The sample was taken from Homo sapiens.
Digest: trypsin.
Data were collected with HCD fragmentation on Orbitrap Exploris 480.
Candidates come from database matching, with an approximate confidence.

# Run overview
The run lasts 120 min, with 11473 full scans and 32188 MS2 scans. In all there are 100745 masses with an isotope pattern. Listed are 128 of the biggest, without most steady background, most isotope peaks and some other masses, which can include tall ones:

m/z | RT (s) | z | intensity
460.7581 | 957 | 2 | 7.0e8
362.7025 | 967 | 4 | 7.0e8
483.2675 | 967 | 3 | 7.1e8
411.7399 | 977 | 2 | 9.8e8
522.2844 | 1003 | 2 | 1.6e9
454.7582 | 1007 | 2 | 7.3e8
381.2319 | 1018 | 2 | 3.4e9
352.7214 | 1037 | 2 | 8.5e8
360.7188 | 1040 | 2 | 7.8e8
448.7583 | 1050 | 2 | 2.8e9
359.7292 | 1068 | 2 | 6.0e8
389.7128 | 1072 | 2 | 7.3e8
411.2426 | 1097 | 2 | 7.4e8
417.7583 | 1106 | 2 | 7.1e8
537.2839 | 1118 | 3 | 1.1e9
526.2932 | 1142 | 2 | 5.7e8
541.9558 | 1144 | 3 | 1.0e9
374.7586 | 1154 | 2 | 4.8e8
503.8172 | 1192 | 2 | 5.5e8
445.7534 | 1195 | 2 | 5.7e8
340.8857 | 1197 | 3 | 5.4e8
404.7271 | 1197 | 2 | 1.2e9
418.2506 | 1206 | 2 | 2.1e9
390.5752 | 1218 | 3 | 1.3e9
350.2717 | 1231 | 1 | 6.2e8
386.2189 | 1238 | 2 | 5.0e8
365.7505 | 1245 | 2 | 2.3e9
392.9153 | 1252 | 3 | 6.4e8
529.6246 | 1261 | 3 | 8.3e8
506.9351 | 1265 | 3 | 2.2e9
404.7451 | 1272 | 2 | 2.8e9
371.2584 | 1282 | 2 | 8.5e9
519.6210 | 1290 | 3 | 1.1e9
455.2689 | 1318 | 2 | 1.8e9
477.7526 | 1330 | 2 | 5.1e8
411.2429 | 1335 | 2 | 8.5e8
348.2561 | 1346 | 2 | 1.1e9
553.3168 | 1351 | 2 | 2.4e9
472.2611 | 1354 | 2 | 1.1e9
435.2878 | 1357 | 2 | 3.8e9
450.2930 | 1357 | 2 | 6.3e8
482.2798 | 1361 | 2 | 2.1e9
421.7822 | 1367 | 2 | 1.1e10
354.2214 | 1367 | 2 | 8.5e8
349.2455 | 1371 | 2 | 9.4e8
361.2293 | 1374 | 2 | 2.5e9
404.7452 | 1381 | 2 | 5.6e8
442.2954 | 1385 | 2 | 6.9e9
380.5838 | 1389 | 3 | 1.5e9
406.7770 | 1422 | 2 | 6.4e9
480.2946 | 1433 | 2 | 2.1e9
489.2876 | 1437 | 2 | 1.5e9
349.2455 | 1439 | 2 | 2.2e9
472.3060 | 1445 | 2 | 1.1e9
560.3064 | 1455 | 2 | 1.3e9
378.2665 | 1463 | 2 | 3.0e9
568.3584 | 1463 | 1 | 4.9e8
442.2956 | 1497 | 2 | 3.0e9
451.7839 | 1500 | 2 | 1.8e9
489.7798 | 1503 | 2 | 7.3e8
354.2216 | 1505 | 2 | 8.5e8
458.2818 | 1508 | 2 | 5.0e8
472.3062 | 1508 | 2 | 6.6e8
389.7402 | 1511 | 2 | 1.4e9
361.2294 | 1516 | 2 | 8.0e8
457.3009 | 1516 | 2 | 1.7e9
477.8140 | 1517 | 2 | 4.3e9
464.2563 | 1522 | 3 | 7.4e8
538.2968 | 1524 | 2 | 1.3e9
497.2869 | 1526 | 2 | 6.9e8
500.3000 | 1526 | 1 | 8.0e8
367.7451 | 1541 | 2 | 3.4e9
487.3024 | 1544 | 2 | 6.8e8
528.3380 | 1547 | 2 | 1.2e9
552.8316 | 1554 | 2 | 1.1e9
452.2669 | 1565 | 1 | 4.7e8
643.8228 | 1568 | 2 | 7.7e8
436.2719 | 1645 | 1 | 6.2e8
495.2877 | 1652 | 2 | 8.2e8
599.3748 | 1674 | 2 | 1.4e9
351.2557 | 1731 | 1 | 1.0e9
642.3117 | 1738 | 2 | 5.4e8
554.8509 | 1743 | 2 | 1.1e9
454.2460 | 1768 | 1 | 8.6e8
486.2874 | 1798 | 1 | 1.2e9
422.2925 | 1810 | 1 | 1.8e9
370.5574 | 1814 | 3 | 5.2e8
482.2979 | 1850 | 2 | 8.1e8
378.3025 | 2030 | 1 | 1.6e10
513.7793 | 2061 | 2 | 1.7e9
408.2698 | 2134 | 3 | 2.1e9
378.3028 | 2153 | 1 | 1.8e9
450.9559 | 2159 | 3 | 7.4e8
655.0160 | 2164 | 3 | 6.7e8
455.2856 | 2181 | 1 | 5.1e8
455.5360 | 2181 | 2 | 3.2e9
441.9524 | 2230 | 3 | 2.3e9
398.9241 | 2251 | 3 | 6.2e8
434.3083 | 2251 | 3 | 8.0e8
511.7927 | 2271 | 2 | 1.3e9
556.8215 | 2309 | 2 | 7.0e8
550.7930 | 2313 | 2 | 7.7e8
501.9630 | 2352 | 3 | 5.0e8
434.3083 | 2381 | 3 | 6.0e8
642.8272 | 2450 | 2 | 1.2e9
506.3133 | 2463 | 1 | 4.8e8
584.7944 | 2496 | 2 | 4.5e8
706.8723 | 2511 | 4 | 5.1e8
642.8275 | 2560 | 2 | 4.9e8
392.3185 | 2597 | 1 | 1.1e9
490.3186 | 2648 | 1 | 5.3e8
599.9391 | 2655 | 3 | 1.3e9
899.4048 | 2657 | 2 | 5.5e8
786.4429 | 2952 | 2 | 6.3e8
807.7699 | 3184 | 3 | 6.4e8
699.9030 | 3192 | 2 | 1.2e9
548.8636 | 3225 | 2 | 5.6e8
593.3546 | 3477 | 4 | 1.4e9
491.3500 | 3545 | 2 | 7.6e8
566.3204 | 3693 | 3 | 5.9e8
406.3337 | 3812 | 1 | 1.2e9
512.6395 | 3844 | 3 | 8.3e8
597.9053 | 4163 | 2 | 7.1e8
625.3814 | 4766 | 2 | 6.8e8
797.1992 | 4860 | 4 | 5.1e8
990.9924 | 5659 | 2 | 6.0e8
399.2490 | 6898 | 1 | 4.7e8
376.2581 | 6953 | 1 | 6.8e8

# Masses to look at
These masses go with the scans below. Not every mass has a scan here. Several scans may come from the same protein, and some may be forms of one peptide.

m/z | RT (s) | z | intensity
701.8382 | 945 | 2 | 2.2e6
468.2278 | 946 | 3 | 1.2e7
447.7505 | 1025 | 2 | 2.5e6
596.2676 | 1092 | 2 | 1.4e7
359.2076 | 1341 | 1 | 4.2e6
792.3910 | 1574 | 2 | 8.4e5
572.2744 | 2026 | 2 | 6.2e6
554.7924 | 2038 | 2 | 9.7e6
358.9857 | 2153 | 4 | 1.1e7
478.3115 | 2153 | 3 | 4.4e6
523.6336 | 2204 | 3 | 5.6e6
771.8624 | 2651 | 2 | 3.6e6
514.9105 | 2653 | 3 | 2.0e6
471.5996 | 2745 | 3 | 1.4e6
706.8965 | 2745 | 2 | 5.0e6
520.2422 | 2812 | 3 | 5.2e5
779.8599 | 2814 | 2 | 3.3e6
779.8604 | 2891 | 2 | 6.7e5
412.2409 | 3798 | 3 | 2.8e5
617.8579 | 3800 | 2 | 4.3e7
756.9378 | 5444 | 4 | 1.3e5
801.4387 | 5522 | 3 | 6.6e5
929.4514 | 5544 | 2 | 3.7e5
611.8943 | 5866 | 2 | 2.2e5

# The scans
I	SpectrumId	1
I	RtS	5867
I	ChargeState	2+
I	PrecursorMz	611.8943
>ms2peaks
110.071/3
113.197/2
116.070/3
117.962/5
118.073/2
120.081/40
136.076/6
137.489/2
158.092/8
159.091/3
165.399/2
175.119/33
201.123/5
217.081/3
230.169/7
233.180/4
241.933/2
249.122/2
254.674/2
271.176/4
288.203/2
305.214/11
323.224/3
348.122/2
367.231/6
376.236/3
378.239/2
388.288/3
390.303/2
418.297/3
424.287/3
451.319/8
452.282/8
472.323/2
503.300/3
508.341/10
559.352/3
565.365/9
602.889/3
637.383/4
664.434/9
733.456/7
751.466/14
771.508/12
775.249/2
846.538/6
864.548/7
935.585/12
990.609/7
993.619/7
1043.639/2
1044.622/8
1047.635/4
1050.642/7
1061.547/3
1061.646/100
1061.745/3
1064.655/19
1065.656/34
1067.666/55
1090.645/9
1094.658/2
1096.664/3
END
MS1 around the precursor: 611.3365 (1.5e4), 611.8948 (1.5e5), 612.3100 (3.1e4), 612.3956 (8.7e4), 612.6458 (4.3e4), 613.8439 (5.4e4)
Labelled peaks:
| m/z | ion |
|---|---|
| 175.119 | y1 +R |
| 288.203 | y2 +L |
| 472.323 | y4 +LA |
| 559.352 | y5 +S |
| 771.508 | y7 +LV |
| 452.282 | b1 +[TMTpro]-F |
| 565.365 | b2 +L |
| 664.434 | b3 +V |
| 751.466 | b4 +S |
| 864.548 | b5 +L |
| 935.585 | b6 +A |
| 158.092 | y1-NH3 |
| 271.176 | y2-NH3 |
| 733.456 | b4-H2O |
| 846.538 | b5-H2O |
| 424.287 | a1 |
| 602.889 | p-H2O++ |
| 120.081 | immonium F |
| 305.214 | whole tag |
Peptide call: [TMTpro]-FLVSLALR
Probability correct: 99%
Protein: Apolipoprotein F (APOF, Q13790)

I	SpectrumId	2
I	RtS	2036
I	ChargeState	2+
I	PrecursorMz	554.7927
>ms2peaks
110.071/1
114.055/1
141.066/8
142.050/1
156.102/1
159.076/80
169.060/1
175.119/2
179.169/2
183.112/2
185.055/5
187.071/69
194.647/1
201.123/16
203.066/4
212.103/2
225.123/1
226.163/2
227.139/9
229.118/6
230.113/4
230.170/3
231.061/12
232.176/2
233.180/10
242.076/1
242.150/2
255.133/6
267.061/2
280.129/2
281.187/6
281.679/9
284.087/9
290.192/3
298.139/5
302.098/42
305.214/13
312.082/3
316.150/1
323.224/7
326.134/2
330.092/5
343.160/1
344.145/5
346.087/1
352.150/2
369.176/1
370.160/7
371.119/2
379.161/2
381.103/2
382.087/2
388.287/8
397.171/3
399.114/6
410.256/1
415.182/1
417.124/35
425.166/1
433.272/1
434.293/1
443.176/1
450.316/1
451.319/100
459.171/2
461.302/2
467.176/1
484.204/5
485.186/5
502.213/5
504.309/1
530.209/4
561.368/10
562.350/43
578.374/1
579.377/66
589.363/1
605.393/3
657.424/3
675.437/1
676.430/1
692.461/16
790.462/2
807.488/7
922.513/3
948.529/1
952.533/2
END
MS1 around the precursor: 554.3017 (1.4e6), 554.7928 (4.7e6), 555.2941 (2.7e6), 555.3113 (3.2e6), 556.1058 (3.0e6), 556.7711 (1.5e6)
Labelled peaks:
| m/z | ion |
|---|---|
| 451.319 | y1 +K[TMTpro] |
| 579.377 | y2 +Q |
| 692.461 | y3 +L |
| 807.488 | y4 +D |
| 922.513 | y5 +D |
| 187.071 | b2 +DA |
| 302.098 | b3 +D |
| 417.124 | b4 +D |
| 530.209 | b5 +L |
| 434.293 | y1-NH3 |
| 561.368 | y2-H2O |
| 562.350 | y2-NH3 |
| 675.437 | y3-NH3 |
| 790.462 | y4-NH3 |
| 169.060 | b2-H2O |
| 284.087 | b3-H2O |
| 399.114 | b4-H2O |
| 159.076 | a2 |
| 502.213 | a5 |
| 201.123 | int DL-CO |
| 203.066 | int DD-CO |
| 229.118 | int DL |
| 231.061 | int DD |
| 242.150 | int LQ |
| 344.145 | int DDL |
| 415.182 | int ADDL |
| 305.214 | whole tag |
Peptide call: DADDLQK[TMTpro]
Probability correct: 95%
Protein: Apolipoprotein E (APOE, P02649)

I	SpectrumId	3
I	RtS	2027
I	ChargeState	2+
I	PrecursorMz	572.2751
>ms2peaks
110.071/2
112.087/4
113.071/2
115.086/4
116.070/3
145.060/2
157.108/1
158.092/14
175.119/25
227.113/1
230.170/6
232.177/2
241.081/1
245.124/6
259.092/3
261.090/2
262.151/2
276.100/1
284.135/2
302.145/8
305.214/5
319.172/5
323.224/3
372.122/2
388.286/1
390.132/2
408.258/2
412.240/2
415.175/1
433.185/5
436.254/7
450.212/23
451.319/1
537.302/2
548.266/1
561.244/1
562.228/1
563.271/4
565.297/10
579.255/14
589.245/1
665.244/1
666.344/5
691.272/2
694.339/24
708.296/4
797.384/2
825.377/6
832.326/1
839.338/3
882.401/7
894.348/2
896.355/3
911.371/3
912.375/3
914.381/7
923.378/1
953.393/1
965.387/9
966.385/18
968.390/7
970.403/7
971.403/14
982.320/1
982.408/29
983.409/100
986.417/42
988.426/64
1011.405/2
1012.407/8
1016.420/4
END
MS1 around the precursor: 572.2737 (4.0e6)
Labelled peaks:
| m/z | ion |
|---|---|
| 175.119 | y1 +R |
| 262.151 | y2 +S |
| 319.172 | y3 +G |
| 450.212 | y4 +M |
| 579.255 | y5 +E |
| 708.296 | y6 +E |
| 436.254 | b1 +[TMTpro]-M |
| 565.297 | b2 +E |
| 694.339 | b3 +E |
| 825.377 | b4 +M |
| 882.401 | b5 +G |
| 157.108 | y1-H2O |
| 158.092 | y1-NH3 |
| 245.124 | y2-NH3 |
| 302.145 | y3-NH3 |
| 433.185 | y4-NH3 |
| 561.244 | y5-H2O |
| 562.228 | y5-NH3 |
| 691.272 | y6-NH3 |
| 408.258 | a1 |
| 537.302 | a2 |
| 666.344 | a3 |
| 797.384 | a4 |
| 563.271 | p-H2O++ |
| 276.100 | int MGS |
| 372.122 | int EEM-H2O |
| 390.132 | int EEM |
| 112.087 | immonium R-NH3 |
| 305.214 | whole tag |
Peptide call: [TMTpro]-MEEMGSR
Probability correct: 99%
Protein: Apolipoprotein E (APOE, P02649)

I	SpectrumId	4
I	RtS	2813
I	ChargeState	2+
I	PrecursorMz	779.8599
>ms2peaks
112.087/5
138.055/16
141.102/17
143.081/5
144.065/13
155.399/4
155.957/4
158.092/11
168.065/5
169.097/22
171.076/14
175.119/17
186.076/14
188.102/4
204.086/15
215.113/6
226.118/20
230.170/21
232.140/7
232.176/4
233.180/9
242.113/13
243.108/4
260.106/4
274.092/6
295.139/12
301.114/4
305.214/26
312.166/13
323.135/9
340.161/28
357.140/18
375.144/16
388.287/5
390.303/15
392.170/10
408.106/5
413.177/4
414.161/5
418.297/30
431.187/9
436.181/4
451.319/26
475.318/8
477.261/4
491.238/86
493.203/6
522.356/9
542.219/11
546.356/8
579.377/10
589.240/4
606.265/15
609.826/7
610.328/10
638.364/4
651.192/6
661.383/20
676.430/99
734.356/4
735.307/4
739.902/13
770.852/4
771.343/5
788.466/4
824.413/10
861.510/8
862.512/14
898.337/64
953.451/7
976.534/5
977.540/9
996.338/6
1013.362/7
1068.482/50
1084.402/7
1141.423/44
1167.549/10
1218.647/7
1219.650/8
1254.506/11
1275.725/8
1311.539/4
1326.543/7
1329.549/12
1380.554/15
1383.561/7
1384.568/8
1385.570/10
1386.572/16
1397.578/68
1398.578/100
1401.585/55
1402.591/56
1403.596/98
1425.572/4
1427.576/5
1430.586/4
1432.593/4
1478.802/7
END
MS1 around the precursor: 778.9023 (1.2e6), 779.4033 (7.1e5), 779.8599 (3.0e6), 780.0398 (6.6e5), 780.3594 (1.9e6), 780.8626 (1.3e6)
Labelled peaks:
| m/z | ion |
|---|---|
| 175.119 | y1 +R |
| 232.140 | y2 +G |
| 392.170 | y3 +C[Carbamidomethyl] |
| 491.238 | y4 +V |
| 606.265 | y5 +D |
| 735.307 | y6 +E |
| 898.337 | y7 +M[Dioxidation] |
| 1013.362 | y8 +D |
| 1084.402 | y9 +A |
| 1141.423 | y10 +G |
| 418.297 | b1 +[TMTpro]-L |
| 475.318 | b2 +G |
| 546.356 | b3 +A |
| 661.383 | b4 +D |
| 824.413 | b5 +M[Dioxidation] |
| 953.451 | b6 +E |
| 1068.482 | b7 +D |
| 1167.549 | b8 +V |
| 158.092 | y1-NH3 |
| 215.113 | y2-NH3 |
| 375.144 | y3-NH3 |
| 589.240 | y5-NH3 |
| 996.338 | y8-NH3 |
| 390.303 | a1 |
| 770.852 | p-H2O++ |
| 771.343 | p-NH3++ |
| 408.106 | int DM[Dioxidation]E |
| 112.087 | immonium R-NH3 |
| 305.214 | whole tag |
Peptide call: [TMTpro]-LGADM[Dioxidation]EDVC[Carbamidomethyl]GR
Probability correct: 90%
Protein: Apolipoprotein E (APOE, P02649)

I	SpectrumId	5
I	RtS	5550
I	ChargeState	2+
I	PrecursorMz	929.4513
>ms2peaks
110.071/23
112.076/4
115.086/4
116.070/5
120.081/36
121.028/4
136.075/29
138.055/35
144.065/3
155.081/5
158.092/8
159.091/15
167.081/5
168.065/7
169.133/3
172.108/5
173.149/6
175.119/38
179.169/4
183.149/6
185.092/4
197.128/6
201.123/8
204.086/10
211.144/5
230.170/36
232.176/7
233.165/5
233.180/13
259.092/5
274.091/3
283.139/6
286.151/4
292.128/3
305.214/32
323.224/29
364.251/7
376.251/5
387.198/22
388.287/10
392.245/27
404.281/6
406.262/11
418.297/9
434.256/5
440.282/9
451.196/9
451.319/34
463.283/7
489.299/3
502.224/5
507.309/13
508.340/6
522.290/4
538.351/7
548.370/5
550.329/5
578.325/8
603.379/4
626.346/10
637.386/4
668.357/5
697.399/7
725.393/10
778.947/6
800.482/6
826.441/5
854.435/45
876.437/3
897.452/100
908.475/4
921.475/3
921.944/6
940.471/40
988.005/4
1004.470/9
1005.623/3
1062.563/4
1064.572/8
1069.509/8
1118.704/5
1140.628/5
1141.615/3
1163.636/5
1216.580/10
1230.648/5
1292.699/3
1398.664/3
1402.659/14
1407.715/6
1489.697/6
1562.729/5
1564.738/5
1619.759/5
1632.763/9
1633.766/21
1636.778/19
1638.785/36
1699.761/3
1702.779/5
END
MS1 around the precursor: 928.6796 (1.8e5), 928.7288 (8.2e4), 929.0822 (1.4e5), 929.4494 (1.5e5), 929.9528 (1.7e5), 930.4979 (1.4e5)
Labelled peaks:
| m/z | ion |
|---|---|
| 175.119 | y1 +R |
| 451.196 | y3 +M[Oxidation]Q[Deamidated] |
| 1004.470 | y8 |
| 392.245 | b1 +[TMTpro]-S |
| 578.325 | b2 +W |
| 725.393 | b3 +F |
| 854.435 | b4 +E |
| 1064.572 | b6 +PL |
| 1163.636 | b7 +V |
| 1407.715 | b9 +ED |
| 158.092 | y1-NH3 |
| 286.151 | y2-H2O |
| 387.198 | y3-CH4SO |
| 502.224 | y4-CH4SO |
| 940.471 | y8-CH4SO |
| 1069.509 | y9-CH4SO |
| 1216.580 | y10-CH4SO |
| 1402.659 | y11-CH4SO |
| 364.251 | a1 |
| 550.329 | a2 |
| 697.399 | a3 |
| 826.441 | a4 |
| 897.452 | p-CH4SO++ |
| 120.081 | immonium F |
| 159.091 | immonium W |
| 305.214 | whole tag |
Peptide call: [TMTpro]-SWFEPLVEDM[Oxidation]Q[Deamidated]R
Probability correct: 99%
Protein: Apolipoprotein E (APOE, P02649)

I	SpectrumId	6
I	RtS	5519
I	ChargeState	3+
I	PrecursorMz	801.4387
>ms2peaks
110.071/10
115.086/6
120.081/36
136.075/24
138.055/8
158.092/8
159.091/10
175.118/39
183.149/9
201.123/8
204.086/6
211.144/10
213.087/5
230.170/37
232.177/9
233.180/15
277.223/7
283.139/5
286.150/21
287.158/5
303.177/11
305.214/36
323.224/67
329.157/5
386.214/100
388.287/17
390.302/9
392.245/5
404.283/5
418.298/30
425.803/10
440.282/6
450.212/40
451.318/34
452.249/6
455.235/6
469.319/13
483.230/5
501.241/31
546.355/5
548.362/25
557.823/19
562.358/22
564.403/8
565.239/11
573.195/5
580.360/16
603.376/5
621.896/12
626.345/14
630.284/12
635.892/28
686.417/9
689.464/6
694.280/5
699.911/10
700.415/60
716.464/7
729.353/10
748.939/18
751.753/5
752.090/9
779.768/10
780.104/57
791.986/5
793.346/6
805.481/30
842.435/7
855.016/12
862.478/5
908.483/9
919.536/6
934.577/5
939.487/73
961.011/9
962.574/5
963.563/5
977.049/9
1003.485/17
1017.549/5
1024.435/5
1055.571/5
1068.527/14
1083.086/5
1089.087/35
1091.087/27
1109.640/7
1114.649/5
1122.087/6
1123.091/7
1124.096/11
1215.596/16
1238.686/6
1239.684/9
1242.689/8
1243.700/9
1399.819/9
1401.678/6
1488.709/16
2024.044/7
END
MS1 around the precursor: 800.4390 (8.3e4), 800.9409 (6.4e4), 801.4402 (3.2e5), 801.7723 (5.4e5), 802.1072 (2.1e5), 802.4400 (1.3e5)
Labelled peaks:
| m/z | ion |
|---|---|
| 175.118 | y1 +R |
| 303.177 | y2 +Q |
| 450.212 | y3 +M[Oxidation] |
| 565.239 | y4 +D |
| 694.280 | y5 +E |
| 793.346 | y6 +V |
| 1003.485 | y8 +PL |
| 418.298 | b1 +[TMTpro]-L |
| 425.803 | b2++ +K[TMTpro] |
| 469.319 | b3++ +S |
| 562.358 | b4++ +W |
| 635.892 | b5++ +F |
| 1399.819 | b6 +E |
| 700.415 | b6++ |
| 748.939 | b7++ +P |
| 805.481 | b8++ +L |
| 855.016 | b9++ +V |
| 919.536 | b10++ +E |
| 977.049 | b11++ +D |
| 158.092 | y1-NH3 |
| 286.150 | y2-NH3 |
| 386.214 | y3-CH4SO |
| 501.241 | y4-CH4SO |
| 630.284 | y5-CH4SO |
| 729.353 | y6-CH4SO |
| 842.435 | y7-CH4SO |
| 939.487 | y8-CH4SO |
| 1068.527 | y9-CH4SO |
| 1215.596 | y10-CH4SO |
| 1401.678 | y11-CH4SO |
| 1488.709 | y12-CH4SO |
| 390.302 | a1 |
| 780.104 | p-CH4SO+++ |
| 120.081 | immonium F |
| 159.091 | immonium W |
| 305.214 | whole tag |
Peptide call: [TMTpro]-LK[TMTpro]SWFEPLVEDM[Oxidation]QR
Probability correct: 99%
Protein: Apolipoprotein E (APOE, P02649)

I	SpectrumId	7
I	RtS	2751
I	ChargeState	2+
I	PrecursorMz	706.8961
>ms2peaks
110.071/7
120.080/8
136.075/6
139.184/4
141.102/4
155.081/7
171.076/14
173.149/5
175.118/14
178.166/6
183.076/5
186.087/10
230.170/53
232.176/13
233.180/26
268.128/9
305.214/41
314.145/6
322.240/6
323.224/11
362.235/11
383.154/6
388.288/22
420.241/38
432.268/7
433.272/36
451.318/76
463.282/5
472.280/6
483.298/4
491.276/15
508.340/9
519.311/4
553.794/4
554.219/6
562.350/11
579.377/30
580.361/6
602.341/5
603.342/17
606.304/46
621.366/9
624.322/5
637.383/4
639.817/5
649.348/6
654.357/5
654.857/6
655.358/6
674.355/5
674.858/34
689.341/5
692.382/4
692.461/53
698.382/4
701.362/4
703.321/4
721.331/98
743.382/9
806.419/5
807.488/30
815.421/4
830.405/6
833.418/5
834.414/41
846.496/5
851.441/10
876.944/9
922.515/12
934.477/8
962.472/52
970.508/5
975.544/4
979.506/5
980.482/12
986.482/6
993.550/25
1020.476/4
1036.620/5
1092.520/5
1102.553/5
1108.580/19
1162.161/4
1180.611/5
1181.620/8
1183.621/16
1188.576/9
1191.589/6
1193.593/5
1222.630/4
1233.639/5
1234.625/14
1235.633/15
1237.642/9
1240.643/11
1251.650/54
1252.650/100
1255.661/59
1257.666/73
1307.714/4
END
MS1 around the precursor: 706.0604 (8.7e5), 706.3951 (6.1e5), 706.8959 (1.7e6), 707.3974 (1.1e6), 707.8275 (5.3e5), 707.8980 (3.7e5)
Against scan 2, this peptide measures about 304.21 Da heavier. The peaks in common include scan 2's y1, y2, y3, y4 and y5. Shifted by that mass: scan 2's b2 to 491.276, b3 to 606.304, b4 to 721.331, b5 to 834.414.
Labelled peaks:
| m/z | ion |
|---|---|
| 451.318 | y1 +K[TMTpro] |
| 579.377 | y2 +Q |
| 692.461 | y3 +L |
| 807.488 | y4 +D |
| 922.515 | y5 +D |
| 993.550 | y6 +A |
| 420.241 | b1 +[TMTpro]-D |
| 491.276 | b2 +A |
| 606.304 | b3 +D |
| 721.331 | b4 +D |
| 834.414 | b5 +L |
| 962.472 | b6 +Q |
| 562.350 | y2-NH3 |
| 975.544 | y6-H2O |
| 703.321 | b4-H2O |
| 463.282 | a2 |
| 806.419 | a5 |
| 934.477 | a6 |
| 698.382 | p-NH3++ |
| 305.214 | whole tag |
Peptide call: [TMTpro]-DADDLQK[TMTpro]
Probability correct: 99%
Protein: Apolipoprotein E (APOE, P02649)

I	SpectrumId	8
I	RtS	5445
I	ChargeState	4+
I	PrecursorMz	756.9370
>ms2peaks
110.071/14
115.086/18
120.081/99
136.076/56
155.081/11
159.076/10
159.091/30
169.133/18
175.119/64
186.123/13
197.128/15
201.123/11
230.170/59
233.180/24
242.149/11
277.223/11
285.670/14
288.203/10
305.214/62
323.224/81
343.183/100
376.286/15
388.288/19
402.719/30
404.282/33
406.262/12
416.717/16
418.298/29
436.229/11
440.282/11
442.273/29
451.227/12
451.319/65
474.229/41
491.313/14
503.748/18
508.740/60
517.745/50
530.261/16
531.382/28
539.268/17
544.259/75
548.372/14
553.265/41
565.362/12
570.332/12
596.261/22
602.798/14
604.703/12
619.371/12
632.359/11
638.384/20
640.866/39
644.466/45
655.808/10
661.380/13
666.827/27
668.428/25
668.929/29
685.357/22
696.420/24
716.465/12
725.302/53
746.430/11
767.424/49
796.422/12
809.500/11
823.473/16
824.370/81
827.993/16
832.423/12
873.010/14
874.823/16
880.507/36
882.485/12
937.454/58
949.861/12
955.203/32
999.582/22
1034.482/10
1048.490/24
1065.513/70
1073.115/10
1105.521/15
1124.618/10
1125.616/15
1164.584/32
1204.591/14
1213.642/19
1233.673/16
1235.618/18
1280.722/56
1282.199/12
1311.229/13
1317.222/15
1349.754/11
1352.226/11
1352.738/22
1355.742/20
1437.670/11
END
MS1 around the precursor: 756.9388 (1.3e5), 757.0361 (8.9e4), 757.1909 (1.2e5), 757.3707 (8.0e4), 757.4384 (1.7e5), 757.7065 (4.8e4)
Labelled peaks:
| m/z | ion |
|---|---|
| 175.119 | y1 +R |
| 436.229 | y3 +NF |
| 1280.722 | y8 |
| 640.866 | y8++ |
| 604.703 | y10+++ +K[TMTpro]V |
| 999.582 | y12++ +AD |
| 1073.115 | y13++ +F |
| 1311.229 | y17++ |
| 404.282 | b1 +[TMTpro]-V |
| 491.313 | b2 +S |
| 638.384 | b3 +F |
| 767.424 | b4 +E |
| 880.507 | b5 +L |
| 1213.642 | b8 +FAD |
| 823.473 | b9++ +K[TMTpro] |
| 873.010 | b10++ +V |
| 632.359 | y8-NH3++ |
| 376.286 | a1 |
| 619.371 | int ADK[TMTpro] |
| 120.081 | immonium F |
| 305.214 | whole tag |
Peptide call: [TMTpro]-VSFELFADK[TMTpro]VPK[TMTpro]TAE[Methyl]NFR
Probability correct: 85%
Protein: Peptidyl-prolyl cis-trans isomerase A (PPIA, P62937)

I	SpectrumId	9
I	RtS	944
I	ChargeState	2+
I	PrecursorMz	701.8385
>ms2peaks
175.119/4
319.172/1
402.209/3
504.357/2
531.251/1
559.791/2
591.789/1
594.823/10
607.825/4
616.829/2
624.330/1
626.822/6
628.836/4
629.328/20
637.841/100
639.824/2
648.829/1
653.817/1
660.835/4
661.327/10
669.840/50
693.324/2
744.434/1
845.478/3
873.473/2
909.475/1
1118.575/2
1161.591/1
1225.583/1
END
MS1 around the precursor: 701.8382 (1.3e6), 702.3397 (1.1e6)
Labelled peaks:
| m/z | ion |
|---|---|
| 175.119 | y1 +R |
| 319.172 | y3 +GS |
| 402.209 | y4-CH4SO |
| 531.251 | y5-CH4SO |
| 744.434 | b4-CH4SO |
| 873.473 | b5-CH4SO |
| 504.357 | a2 |
| 669.840 | p-CH4SO++ |
| 693.324 | p-NH3++ |
Peptide call: [TMTpro]-ARM[Oxidation]EEM[Oxidation]GSR
Probability correct: 90%
Protein: Apolipoprotein E (APOE, P02649)

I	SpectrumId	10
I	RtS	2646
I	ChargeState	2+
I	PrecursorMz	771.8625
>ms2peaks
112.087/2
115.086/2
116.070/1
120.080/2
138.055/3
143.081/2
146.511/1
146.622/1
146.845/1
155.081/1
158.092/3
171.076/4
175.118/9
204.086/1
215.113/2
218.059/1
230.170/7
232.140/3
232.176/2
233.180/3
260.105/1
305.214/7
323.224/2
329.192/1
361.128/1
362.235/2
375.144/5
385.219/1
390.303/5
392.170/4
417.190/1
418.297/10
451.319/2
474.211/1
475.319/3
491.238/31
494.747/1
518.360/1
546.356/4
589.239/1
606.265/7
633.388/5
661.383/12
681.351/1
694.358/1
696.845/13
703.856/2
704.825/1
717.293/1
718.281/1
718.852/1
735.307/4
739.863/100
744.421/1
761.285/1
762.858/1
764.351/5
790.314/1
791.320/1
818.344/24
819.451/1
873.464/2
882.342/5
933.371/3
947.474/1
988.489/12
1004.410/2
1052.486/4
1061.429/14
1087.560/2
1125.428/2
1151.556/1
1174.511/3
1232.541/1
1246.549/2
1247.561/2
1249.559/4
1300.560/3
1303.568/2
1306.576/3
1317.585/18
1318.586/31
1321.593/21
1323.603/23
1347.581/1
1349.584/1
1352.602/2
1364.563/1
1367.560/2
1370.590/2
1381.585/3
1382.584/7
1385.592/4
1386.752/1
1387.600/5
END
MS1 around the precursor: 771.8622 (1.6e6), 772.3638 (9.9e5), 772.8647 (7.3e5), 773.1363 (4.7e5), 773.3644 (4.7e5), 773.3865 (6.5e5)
Relative to scan 4, the neutral mass is about 15.99 Da lighter. Shared peaks include that scan's b3, b4, y1, y2, y3, y4, y5 and y6. Shifted by that mass: scan 4's b7 to 1052.486, b8 to 1151.556, y7 to 882.342, y10 to 1125.428.
Labelled peaks:
| m/z | ion |
|---|---|
| 175.118 | y1 +R |
| 232.140 | y2 +G |
| 392.170 | y3 +C[Carbamidomethyl] |
| 491.238 | y4 +V |
| 606.265 | y5 +D |
| 735.307 | y6 +E |
| 882.342 | y7 +M[Oxidation] |
| 1125.428 | y10 +GAD |
| 418.297 | b1 +[TMTpro]-L |
| 475.319 | b2 +G |
| 546.356 | b3 +A |
| 661.383 | b4 +D |
| 1052.486 | b7 +M[Oxidation]ED |
| 1151.556 | b8 +V |
| 158.092 | y1-NH3 |
| 215.113 | y2-NH3 |
| 375.144 | y3-NH3 |
| 474.211 | y4-NH3 |
| 589.239 | y5-NH3 |
| 717.293 | y6-H2O |
| 718.281 | y6-NH3 |
| 818.344 | y7-CH4SO |
| 933.371 | y8-CH4SO |
| 1004.410 | y9-CH4SO |
| 1061.429 | y10-CH4SO |
| 744.421 | b5-CH4SO |
| 873.464 | b6-CH4SO |
| 988.489 | b7-CH4SO |
| 1087.560 | b8-CH4SO |
| 390.303 | a1 |
| 518.360 | a3 |
| 633.388 | a4 |
| 739.863 | p-CH4SO++ |
| 762.858 | p-H2O++ |
| 112.087 | immonium R-NH3 |
| 305.214 | whole tag |
Peptide call: [TMTpro]-LGADM[Oxidation]EDVC[Carbamidomethyl]GR
Probability correct: 99%
Protein: Apolipoprotein E (APOE, P02649)

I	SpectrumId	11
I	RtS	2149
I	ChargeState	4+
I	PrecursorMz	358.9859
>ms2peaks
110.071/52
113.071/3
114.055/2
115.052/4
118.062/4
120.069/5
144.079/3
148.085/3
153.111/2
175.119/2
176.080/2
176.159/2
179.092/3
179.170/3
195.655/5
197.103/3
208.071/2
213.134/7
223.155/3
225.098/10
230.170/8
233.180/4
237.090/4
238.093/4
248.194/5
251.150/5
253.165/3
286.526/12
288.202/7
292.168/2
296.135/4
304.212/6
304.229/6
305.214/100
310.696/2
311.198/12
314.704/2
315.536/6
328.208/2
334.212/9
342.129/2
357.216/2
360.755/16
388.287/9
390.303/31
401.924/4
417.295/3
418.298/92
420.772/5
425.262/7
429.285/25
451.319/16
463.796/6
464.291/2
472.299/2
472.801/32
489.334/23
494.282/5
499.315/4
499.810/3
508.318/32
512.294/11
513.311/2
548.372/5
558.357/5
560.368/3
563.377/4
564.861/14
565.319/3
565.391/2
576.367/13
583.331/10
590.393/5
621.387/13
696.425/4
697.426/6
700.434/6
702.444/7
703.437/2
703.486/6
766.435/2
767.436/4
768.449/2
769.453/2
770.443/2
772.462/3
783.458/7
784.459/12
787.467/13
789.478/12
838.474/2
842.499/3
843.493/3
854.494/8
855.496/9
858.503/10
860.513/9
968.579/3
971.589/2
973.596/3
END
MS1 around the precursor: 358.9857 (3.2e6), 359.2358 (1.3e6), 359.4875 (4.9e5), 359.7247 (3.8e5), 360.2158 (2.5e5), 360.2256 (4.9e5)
Labelled peaks:
| m/z | ion |
|---|---|
| 451.319 | y1 +K[TMTpro] |
| 304.212 | y2++ +R |
| 360.755 | y3++ +L |
| 429.285 | y4++ +H |
| 286.526 | y4+++ |
| 472.801 | y5++ +S |
| 315.536 | y5+++ |
| 508.318 | y6++ +A |
| 418.298 | b1 +[TMTpro]-L |
| 489.334 | b2 +A |
| 576.367 | b3 +S |
| 357.216 | b4++ +H |
| 328.208 | b6+++ +LR |
| 590.393 | y2-NH3 |
| 420.772 | y4-NH3++ |
| 463.796 | y5-H2O++ |
| 464.291 | y5-NH3++ |
| 499.315 | y6-H2O++ |
| 499.810 | y6-NH3++ |
| 558.357 | b3-H2O |
| 390.303 | a1 |
| 548.372 | a3 |
| 197.103 | int SH-CO |
| 223.155 | int HL-CO |
| 225.098 | int SH |
| 251.150 | int HL |
| 296.135 | int ASH |
| 494.282 | int SHLR |
| 110.071 | immonium H |
| 305.214 | whole tag |
Peptide call: [TMTpro]-LASHLRK[TMTpro]
Probability correct: 99%
Protein: Apolipoprotein E (APOE, P02649)

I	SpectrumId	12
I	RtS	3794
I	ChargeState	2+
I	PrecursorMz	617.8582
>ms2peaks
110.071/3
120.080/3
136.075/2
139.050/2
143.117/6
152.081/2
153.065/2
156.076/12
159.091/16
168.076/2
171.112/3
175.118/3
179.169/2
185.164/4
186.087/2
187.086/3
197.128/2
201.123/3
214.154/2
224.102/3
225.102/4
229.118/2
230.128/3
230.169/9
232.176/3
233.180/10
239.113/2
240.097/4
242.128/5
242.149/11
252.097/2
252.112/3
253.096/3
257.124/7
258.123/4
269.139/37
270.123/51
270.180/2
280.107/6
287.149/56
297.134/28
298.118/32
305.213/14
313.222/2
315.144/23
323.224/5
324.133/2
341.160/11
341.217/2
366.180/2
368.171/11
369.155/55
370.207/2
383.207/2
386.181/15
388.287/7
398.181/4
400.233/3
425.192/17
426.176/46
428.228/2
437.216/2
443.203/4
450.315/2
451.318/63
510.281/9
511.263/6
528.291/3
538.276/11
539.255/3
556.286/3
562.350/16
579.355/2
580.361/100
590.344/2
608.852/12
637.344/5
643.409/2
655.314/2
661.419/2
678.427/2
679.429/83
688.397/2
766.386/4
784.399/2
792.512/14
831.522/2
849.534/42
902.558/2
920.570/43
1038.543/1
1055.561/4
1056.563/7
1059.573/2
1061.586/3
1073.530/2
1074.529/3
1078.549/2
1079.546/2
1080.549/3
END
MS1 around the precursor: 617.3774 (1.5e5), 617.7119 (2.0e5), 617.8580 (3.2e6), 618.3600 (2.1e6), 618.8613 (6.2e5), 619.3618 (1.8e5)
Labelled peaks:
| m/z | ion |
|---|---|
| 451.318 | y1 +K[TMTpro] |
| 580.361 | y2 +E |
| 679.429 | y3 +V |
| 792.512 | y4 +L |
| 849.534 | y5 +G |
| 920.570 | y6 +A |
| 315.144 | b2 +QW |
| 386.181 | b3 +A |
| 443.203 | b4 +G |
| 556.286 | b5 +L |
| 784.399 | b7 +VE |
| 562.350 | y2-H2O |
| 661.419 | y3-H2O |
| 831.522 | y5-H2O |
| 902.558 | y6-H2O |
| 297.134 | b2-H2O |
| 298.118 | b2-NH3 |
| 368.171 | b3-H2O |
| 369.155 | b3-NH3 |
| 425.192 | b4-H2O |
| 426.176 | b4-NH3 |
| 538.276 | b5-H2O |
| 539.255 | b5-NH3 |
| 637.344 | b6-H2O |
| 766.386 | b7-H2O |
| 287.149 | a2 |
| 528.291 | a5 |
| 608.852 | p-H2O++ |
| 143.117 | int GL-CO |
| 171.112 | int GL |
| 201.123 | int VE-CO |
| 229.118 | int VE |
| 230.128 | int WA-CO |
| 242.149 | int AGL |
| 258.123 | int WA |
| 270.180 | int GLV |
| 341.217 | int AGLV |
| 428.228 | int WAGL |
| 159.091 | immonium W |
| 305.213 | whole tag |
Peptide call: QWAGLVEK[TMTpro]
Probability correct: 99%
Protein: Apolipoprotein E (APOE, P02649)

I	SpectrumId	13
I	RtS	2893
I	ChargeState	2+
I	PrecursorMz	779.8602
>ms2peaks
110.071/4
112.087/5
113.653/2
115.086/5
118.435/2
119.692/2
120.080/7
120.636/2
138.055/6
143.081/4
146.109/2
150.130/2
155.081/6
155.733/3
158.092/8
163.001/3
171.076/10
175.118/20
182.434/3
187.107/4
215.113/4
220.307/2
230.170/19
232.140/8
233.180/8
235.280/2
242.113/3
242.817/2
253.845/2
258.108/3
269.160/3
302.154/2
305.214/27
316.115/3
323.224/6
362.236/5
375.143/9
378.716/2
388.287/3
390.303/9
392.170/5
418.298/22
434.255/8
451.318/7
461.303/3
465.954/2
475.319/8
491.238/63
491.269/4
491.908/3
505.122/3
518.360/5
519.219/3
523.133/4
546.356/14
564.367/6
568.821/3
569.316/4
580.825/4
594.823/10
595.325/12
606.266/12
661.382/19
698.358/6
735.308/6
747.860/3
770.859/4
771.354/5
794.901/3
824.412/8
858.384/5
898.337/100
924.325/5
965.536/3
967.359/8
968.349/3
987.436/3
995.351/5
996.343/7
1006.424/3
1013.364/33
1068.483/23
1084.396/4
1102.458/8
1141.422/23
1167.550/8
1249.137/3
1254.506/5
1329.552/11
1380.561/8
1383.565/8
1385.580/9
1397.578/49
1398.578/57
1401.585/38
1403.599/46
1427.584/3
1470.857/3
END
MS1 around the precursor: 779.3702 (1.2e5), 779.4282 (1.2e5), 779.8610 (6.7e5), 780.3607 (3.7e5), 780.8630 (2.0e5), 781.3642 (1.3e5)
Same precursor as scan 4. Shared peaks include scan 4's y3, y4, y5, y6, y7, y8, y9 and y10.
Labelled peaks:
| m/z | ion |
|---|---|
| 175.118 | y1 +R |
| 232.140 | y2 +G |
| 392.170 | y3 +C[Carbamidomethyl] |
| 491.238 | y4 +V |
| 606.266 | y5 +D |
| 735.308 | y6 +E |
| 898.337 | y7 +M[Dioxidation] |
| 1013.364 | y8 +D |
| 1084.396 | y9 +A |
| 1141.422 | y10 +G |
| 418.298 | b1 +[TMTpro]-L |
| 475.319 | b2 +G |
| 546.356 | b3 +A |
| 661.382 | b4 +D |
| 824.412 | b5 +M[Dioxidation] |
| 1068.483 | b7 +ED |
| 1167.550 | b8 +V |
| 158.092 | y1-NH3 |
| 215.113 | y2-NH3 |
| 375.143 | y3-NH3 |
| 995.351 | y8-H2O |
| 996.343 | y8-NH3 |
| 390.303 | a1 |
| 518.360 | a3 |
| 770.859 | p-H2O++ |
| 771.354 | p-NH3++ |
| 523.133 | int DM[Dioxidation]ED |
| 112.087 | immonium R-NH3 |
| 305.214 | whole tag |
Peptide call: [TMTpro]-LGADM[Dioxidation]EDVC[Carbamidomethyl]GR
Probability correct: 90%
Protein: Apolipoprotein E (APOE, P02649)

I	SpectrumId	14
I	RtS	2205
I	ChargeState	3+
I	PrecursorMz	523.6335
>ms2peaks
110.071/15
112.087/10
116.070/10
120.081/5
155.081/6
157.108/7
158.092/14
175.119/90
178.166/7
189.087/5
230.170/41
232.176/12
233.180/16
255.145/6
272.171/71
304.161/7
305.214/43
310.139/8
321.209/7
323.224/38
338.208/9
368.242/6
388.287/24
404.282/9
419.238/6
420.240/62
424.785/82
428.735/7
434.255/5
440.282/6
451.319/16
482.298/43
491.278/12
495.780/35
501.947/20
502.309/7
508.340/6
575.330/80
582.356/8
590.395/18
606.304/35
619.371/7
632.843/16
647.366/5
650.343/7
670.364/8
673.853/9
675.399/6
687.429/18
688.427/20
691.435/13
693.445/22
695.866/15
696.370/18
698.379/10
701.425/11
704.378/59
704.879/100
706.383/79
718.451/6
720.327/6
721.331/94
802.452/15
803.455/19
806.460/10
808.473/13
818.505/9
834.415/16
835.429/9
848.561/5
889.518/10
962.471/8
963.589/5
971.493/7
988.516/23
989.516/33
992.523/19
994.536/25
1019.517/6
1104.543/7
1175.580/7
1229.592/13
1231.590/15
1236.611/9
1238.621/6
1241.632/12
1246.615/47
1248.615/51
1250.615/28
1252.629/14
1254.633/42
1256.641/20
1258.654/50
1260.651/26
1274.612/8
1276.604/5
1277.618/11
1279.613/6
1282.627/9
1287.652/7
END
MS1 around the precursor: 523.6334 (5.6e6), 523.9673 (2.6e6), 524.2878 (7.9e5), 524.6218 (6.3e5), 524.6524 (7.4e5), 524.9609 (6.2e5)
Compared with scan 7, the neutral mass is about 156.10 Da heavier. Shared peaks include that scan's b1, b2, b3, b4, b5 and b6. Moved by the same mass: that scan's y3 to 848.561 (y4 here), y4 to 963.589 (y5 here).
Labelled peaks:
| m/z | ion |
|---|---|
| 175.119 | y1 +R |
| 368.242 | y3++ +QK[TMTpro] |
| 848.561 | y4 +L |
| 424.785 | y4++ |
| 963.589 | y5 +D |
| 482.298 | y5++ |
| 575.330 | y7++ +AD |
| 420.240 | b1 +[TMTpro]-D |
| 491.278 | b2 +A |
| 606.304 | b3 +D |
| 721.331 | b4 +D |
| 834.415 | b5 +L |
| 962.471 | b6 +Q |
| 157.108 | y1-H2O |
| 158.092 | y1-NH3 |
| 590.395 | y2-NH3 |
| 718.451 | y3-NH3 |
| 112.087 | immonium R-NH3 |
| 305.214 | whole tag |
Peptide call: [TMTpro]-DADDLQK[TMTpro]R
Probability correct: 99%
Protein: Apolipoprotein E (APOE, P02649)

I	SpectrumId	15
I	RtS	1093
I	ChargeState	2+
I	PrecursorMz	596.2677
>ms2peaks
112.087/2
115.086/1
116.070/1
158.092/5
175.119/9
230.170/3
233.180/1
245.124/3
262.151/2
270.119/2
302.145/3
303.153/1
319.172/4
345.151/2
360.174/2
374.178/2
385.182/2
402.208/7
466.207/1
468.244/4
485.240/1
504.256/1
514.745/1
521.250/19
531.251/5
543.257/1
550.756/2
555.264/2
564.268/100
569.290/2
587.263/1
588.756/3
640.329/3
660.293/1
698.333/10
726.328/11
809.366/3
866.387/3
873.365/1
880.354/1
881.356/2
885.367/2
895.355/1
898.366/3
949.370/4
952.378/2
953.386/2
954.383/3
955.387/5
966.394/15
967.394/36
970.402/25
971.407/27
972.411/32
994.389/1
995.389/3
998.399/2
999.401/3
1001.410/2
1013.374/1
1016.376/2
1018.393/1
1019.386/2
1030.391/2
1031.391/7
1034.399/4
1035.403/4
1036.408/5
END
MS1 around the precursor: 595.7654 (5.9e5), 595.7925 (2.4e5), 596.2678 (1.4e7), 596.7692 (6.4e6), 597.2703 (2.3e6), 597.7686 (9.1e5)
Labelled peaks:
| m/z | ion |
|---|---|
| 175.119 | y1 +R |
| 262.151 | y2 +S |
| 319.172 | y3 +G |
| 466.207 | y4 +M[Oxidation] |
| 468.244 | b1 +[TMTpro]-M[Dioxidation] |
| 726.328 | b3 +EE |
| 873.365 | b4 +M[Oxidation] |
| 158.092 | y1-NH3 |
| 245.124 | y2-NH3 |
| 302.145 | y3-NH3 |
| 402.208 | y4-CH4SO |
| 531.251 | y5-CH4SO |
| 660.293 | y6-CH4SO |
| 809.366 | b4-CH4SO |
| 866.387 | b5-CH4SO |
| 999.401 | b6-H2O |
| 569.290 | a2 |
| 698.333 | a3 |
| 564.268 | p-CH4SO++ |
| 587.263 | p-H2O++ |
| 112.087 | immonium R-NH3 |
Peptide call: [TMTpro]-M[Dioxidation]EEM[Oxidation]GSR
Probability correct: 40%
Protein: Apolipoprotein E (APOE, P02649), if the peptide is right

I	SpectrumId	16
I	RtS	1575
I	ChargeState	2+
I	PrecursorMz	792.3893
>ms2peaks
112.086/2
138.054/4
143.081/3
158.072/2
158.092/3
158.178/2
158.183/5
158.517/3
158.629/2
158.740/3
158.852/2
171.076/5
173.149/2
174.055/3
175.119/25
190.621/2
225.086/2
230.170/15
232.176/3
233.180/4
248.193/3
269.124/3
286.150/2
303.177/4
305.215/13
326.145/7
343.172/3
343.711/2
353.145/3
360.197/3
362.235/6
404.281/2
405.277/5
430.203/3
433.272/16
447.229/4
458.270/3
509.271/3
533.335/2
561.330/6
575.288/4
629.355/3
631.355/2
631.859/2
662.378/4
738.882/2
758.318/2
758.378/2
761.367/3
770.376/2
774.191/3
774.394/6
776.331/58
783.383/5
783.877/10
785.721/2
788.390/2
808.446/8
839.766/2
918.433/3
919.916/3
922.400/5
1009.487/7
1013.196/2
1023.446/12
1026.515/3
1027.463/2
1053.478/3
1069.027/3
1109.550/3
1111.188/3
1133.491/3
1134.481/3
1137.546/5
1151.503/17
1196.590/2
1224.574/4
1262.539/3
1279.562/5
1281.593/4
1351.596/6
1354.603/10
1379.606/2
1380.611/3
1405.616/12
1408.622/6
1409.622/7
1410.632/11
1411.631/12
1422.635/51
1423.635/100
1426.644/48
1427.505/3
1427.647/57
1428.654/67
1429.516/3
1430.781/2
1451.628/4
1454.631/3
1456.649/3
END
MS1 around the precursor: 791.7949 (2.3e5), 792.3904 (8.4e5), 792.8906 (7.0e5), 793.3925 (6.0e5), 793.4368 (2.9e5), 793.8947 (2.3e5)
Labelled peaks:
| m/z | ion |
|---|---|
| 175.119 | y1 +R |
| 303.177 | y2 +Q |
| 360.197 | y3 +G |
| 447.229 | y4 +S |
| 575.288 | y5 +Q |
| 922.400 | y7 +EW[Dioxidation] |
| 1023.446 | y8 +T |
| 1151.503 | y9 +Q |
| 433.272 | b1 +[TMTpro]-Q |
| 561.330 | b2 +Q |
| 662.378 | b3 +T |
| 1009.487 | b5 +EW[Dioxidation] |
| 1137.546 | b6 +Q |
| 1224.574 | b7 +S |
| 1281.593 | b8 +G |
| 158.092 | y1-NH3 |
| 286.150 | y2-NH3 |
| 343.172 | y3-NH3 |
| 430.203 | y4-NH3 |
| 776.331 | y6-NH3 |
| 1133.491 | y9-H2O |
| 1134.481 | y9-NH3 |
| 774.394 | b4-NH3 |
| 405.277 | a1 |
| 533.335 | a2 |
| 1109.550 | a6 |
| 1196.590 | a7 |
| 783.383 | p-H2O++ |
| 783.877 | p-NH3++ |
| 112.086 | immonium R-NH3 |
| 305.215 | whole tag |
Peptide call: [TMTpro]-QQTEW[Dioxidation]QSGQR
Probability correct: 90%
Protein: Apolipoprotein E (APOE, P02649)

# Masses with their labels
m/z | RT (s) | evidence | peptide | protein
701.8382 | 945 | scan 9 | [TMTpro]-ARM[Oxidation]EEM[Oxidation]GSR | APOE
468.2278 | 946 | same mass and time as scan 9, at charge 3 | [TMTpro]-ARM[Oxidation]EEM[Oxidation]GSR | APOE
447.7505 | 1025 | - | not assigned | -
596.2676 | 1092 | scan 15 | [TMTpro]-M[Dioxidation]EEM[Oxidation]GSR (only a guess) | APOE, if the peptide is right
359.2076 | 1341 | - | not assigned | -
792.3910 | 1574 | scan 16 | [TMTpro]-QQTEW[Dioxidation]QSGQR | APOE
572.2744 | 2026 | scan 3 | [TMTpro]-MEEMGSR | APOE
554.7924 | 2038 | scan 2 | DADDLQK[TMTpro] | APOE
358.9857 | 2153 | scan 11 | [TMTpro]-LASHLRK[TMTpro] | APOE
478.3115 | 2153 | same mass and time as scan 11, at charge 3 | [TMTpro]-LASHLRK[TMTpro] | APOE
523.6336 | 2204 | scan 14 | [TMTpro]-DADDLQK[TMTpro]R | APOE
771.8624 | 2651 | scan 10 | [TMTpro]-LGADM[Oxidation]EDVC[Carbamidomethyl]GR | APOE
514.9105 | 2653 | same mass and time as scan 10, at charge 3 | [TMTpro]-LGADM[Oxidation]EDVC[Carbamidomethyl]GR | APOE
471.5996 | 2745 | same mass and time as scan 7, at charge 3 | [TMTpro]-DADDLQK[TMTpro] | APOE
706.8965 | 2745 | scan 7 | [TMTpro]-DADDLQK[TMTpro] | APOE
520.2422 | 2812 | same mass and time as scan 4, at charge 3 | [TMTpro]-LGADM[Dioxidation]EDVC[Carbamidomethyl]GR | APOE
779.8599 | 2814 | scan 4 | [TMTpro]-LGADM[Dioxidation]EDVC[Carbamidomethyl]GR | APOE
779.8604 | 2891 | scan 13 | [TMTpro]-LGADM[Dioxidation]EDVC[Carbamidomethyl]GR | APOE
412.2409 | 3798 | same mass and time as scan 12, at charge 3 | QWAGLVEK[TMTpro] | APOE
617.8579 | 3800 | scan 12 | QWAGLVEK[TMTpro] | APOE
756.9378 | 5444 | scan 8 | [TMTpro]-VSFELFADK[TMTpro]VPK[TMTpro]TAE[Methyl]NFR | PPIA
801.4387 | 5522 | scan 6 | [TMTpro]-LK[TMTpro]SWFEPLVEDM[Oxidation]QR | APOE
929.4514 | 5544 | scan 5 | [TMTpro]-SWFEPLVEDM[Oxidation]Q[Deamidated]R | APOE
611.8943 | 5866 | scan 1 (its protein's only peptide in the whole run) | [TMTpro]-FLVSLALR | APOF (rests on one peptide)

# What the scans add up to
- Scans 2, 3, 4, 5, 6, 7, 9, 10, 11, 12, 13, 14 and 16: 10 peptides of Apolipoprotein E (APOE, P02649). These scans cover residues 34-43, 122-132, 155-161, 169-176, 234-242 and 279-300 of its 317 residues. Scan 15 may belong here too.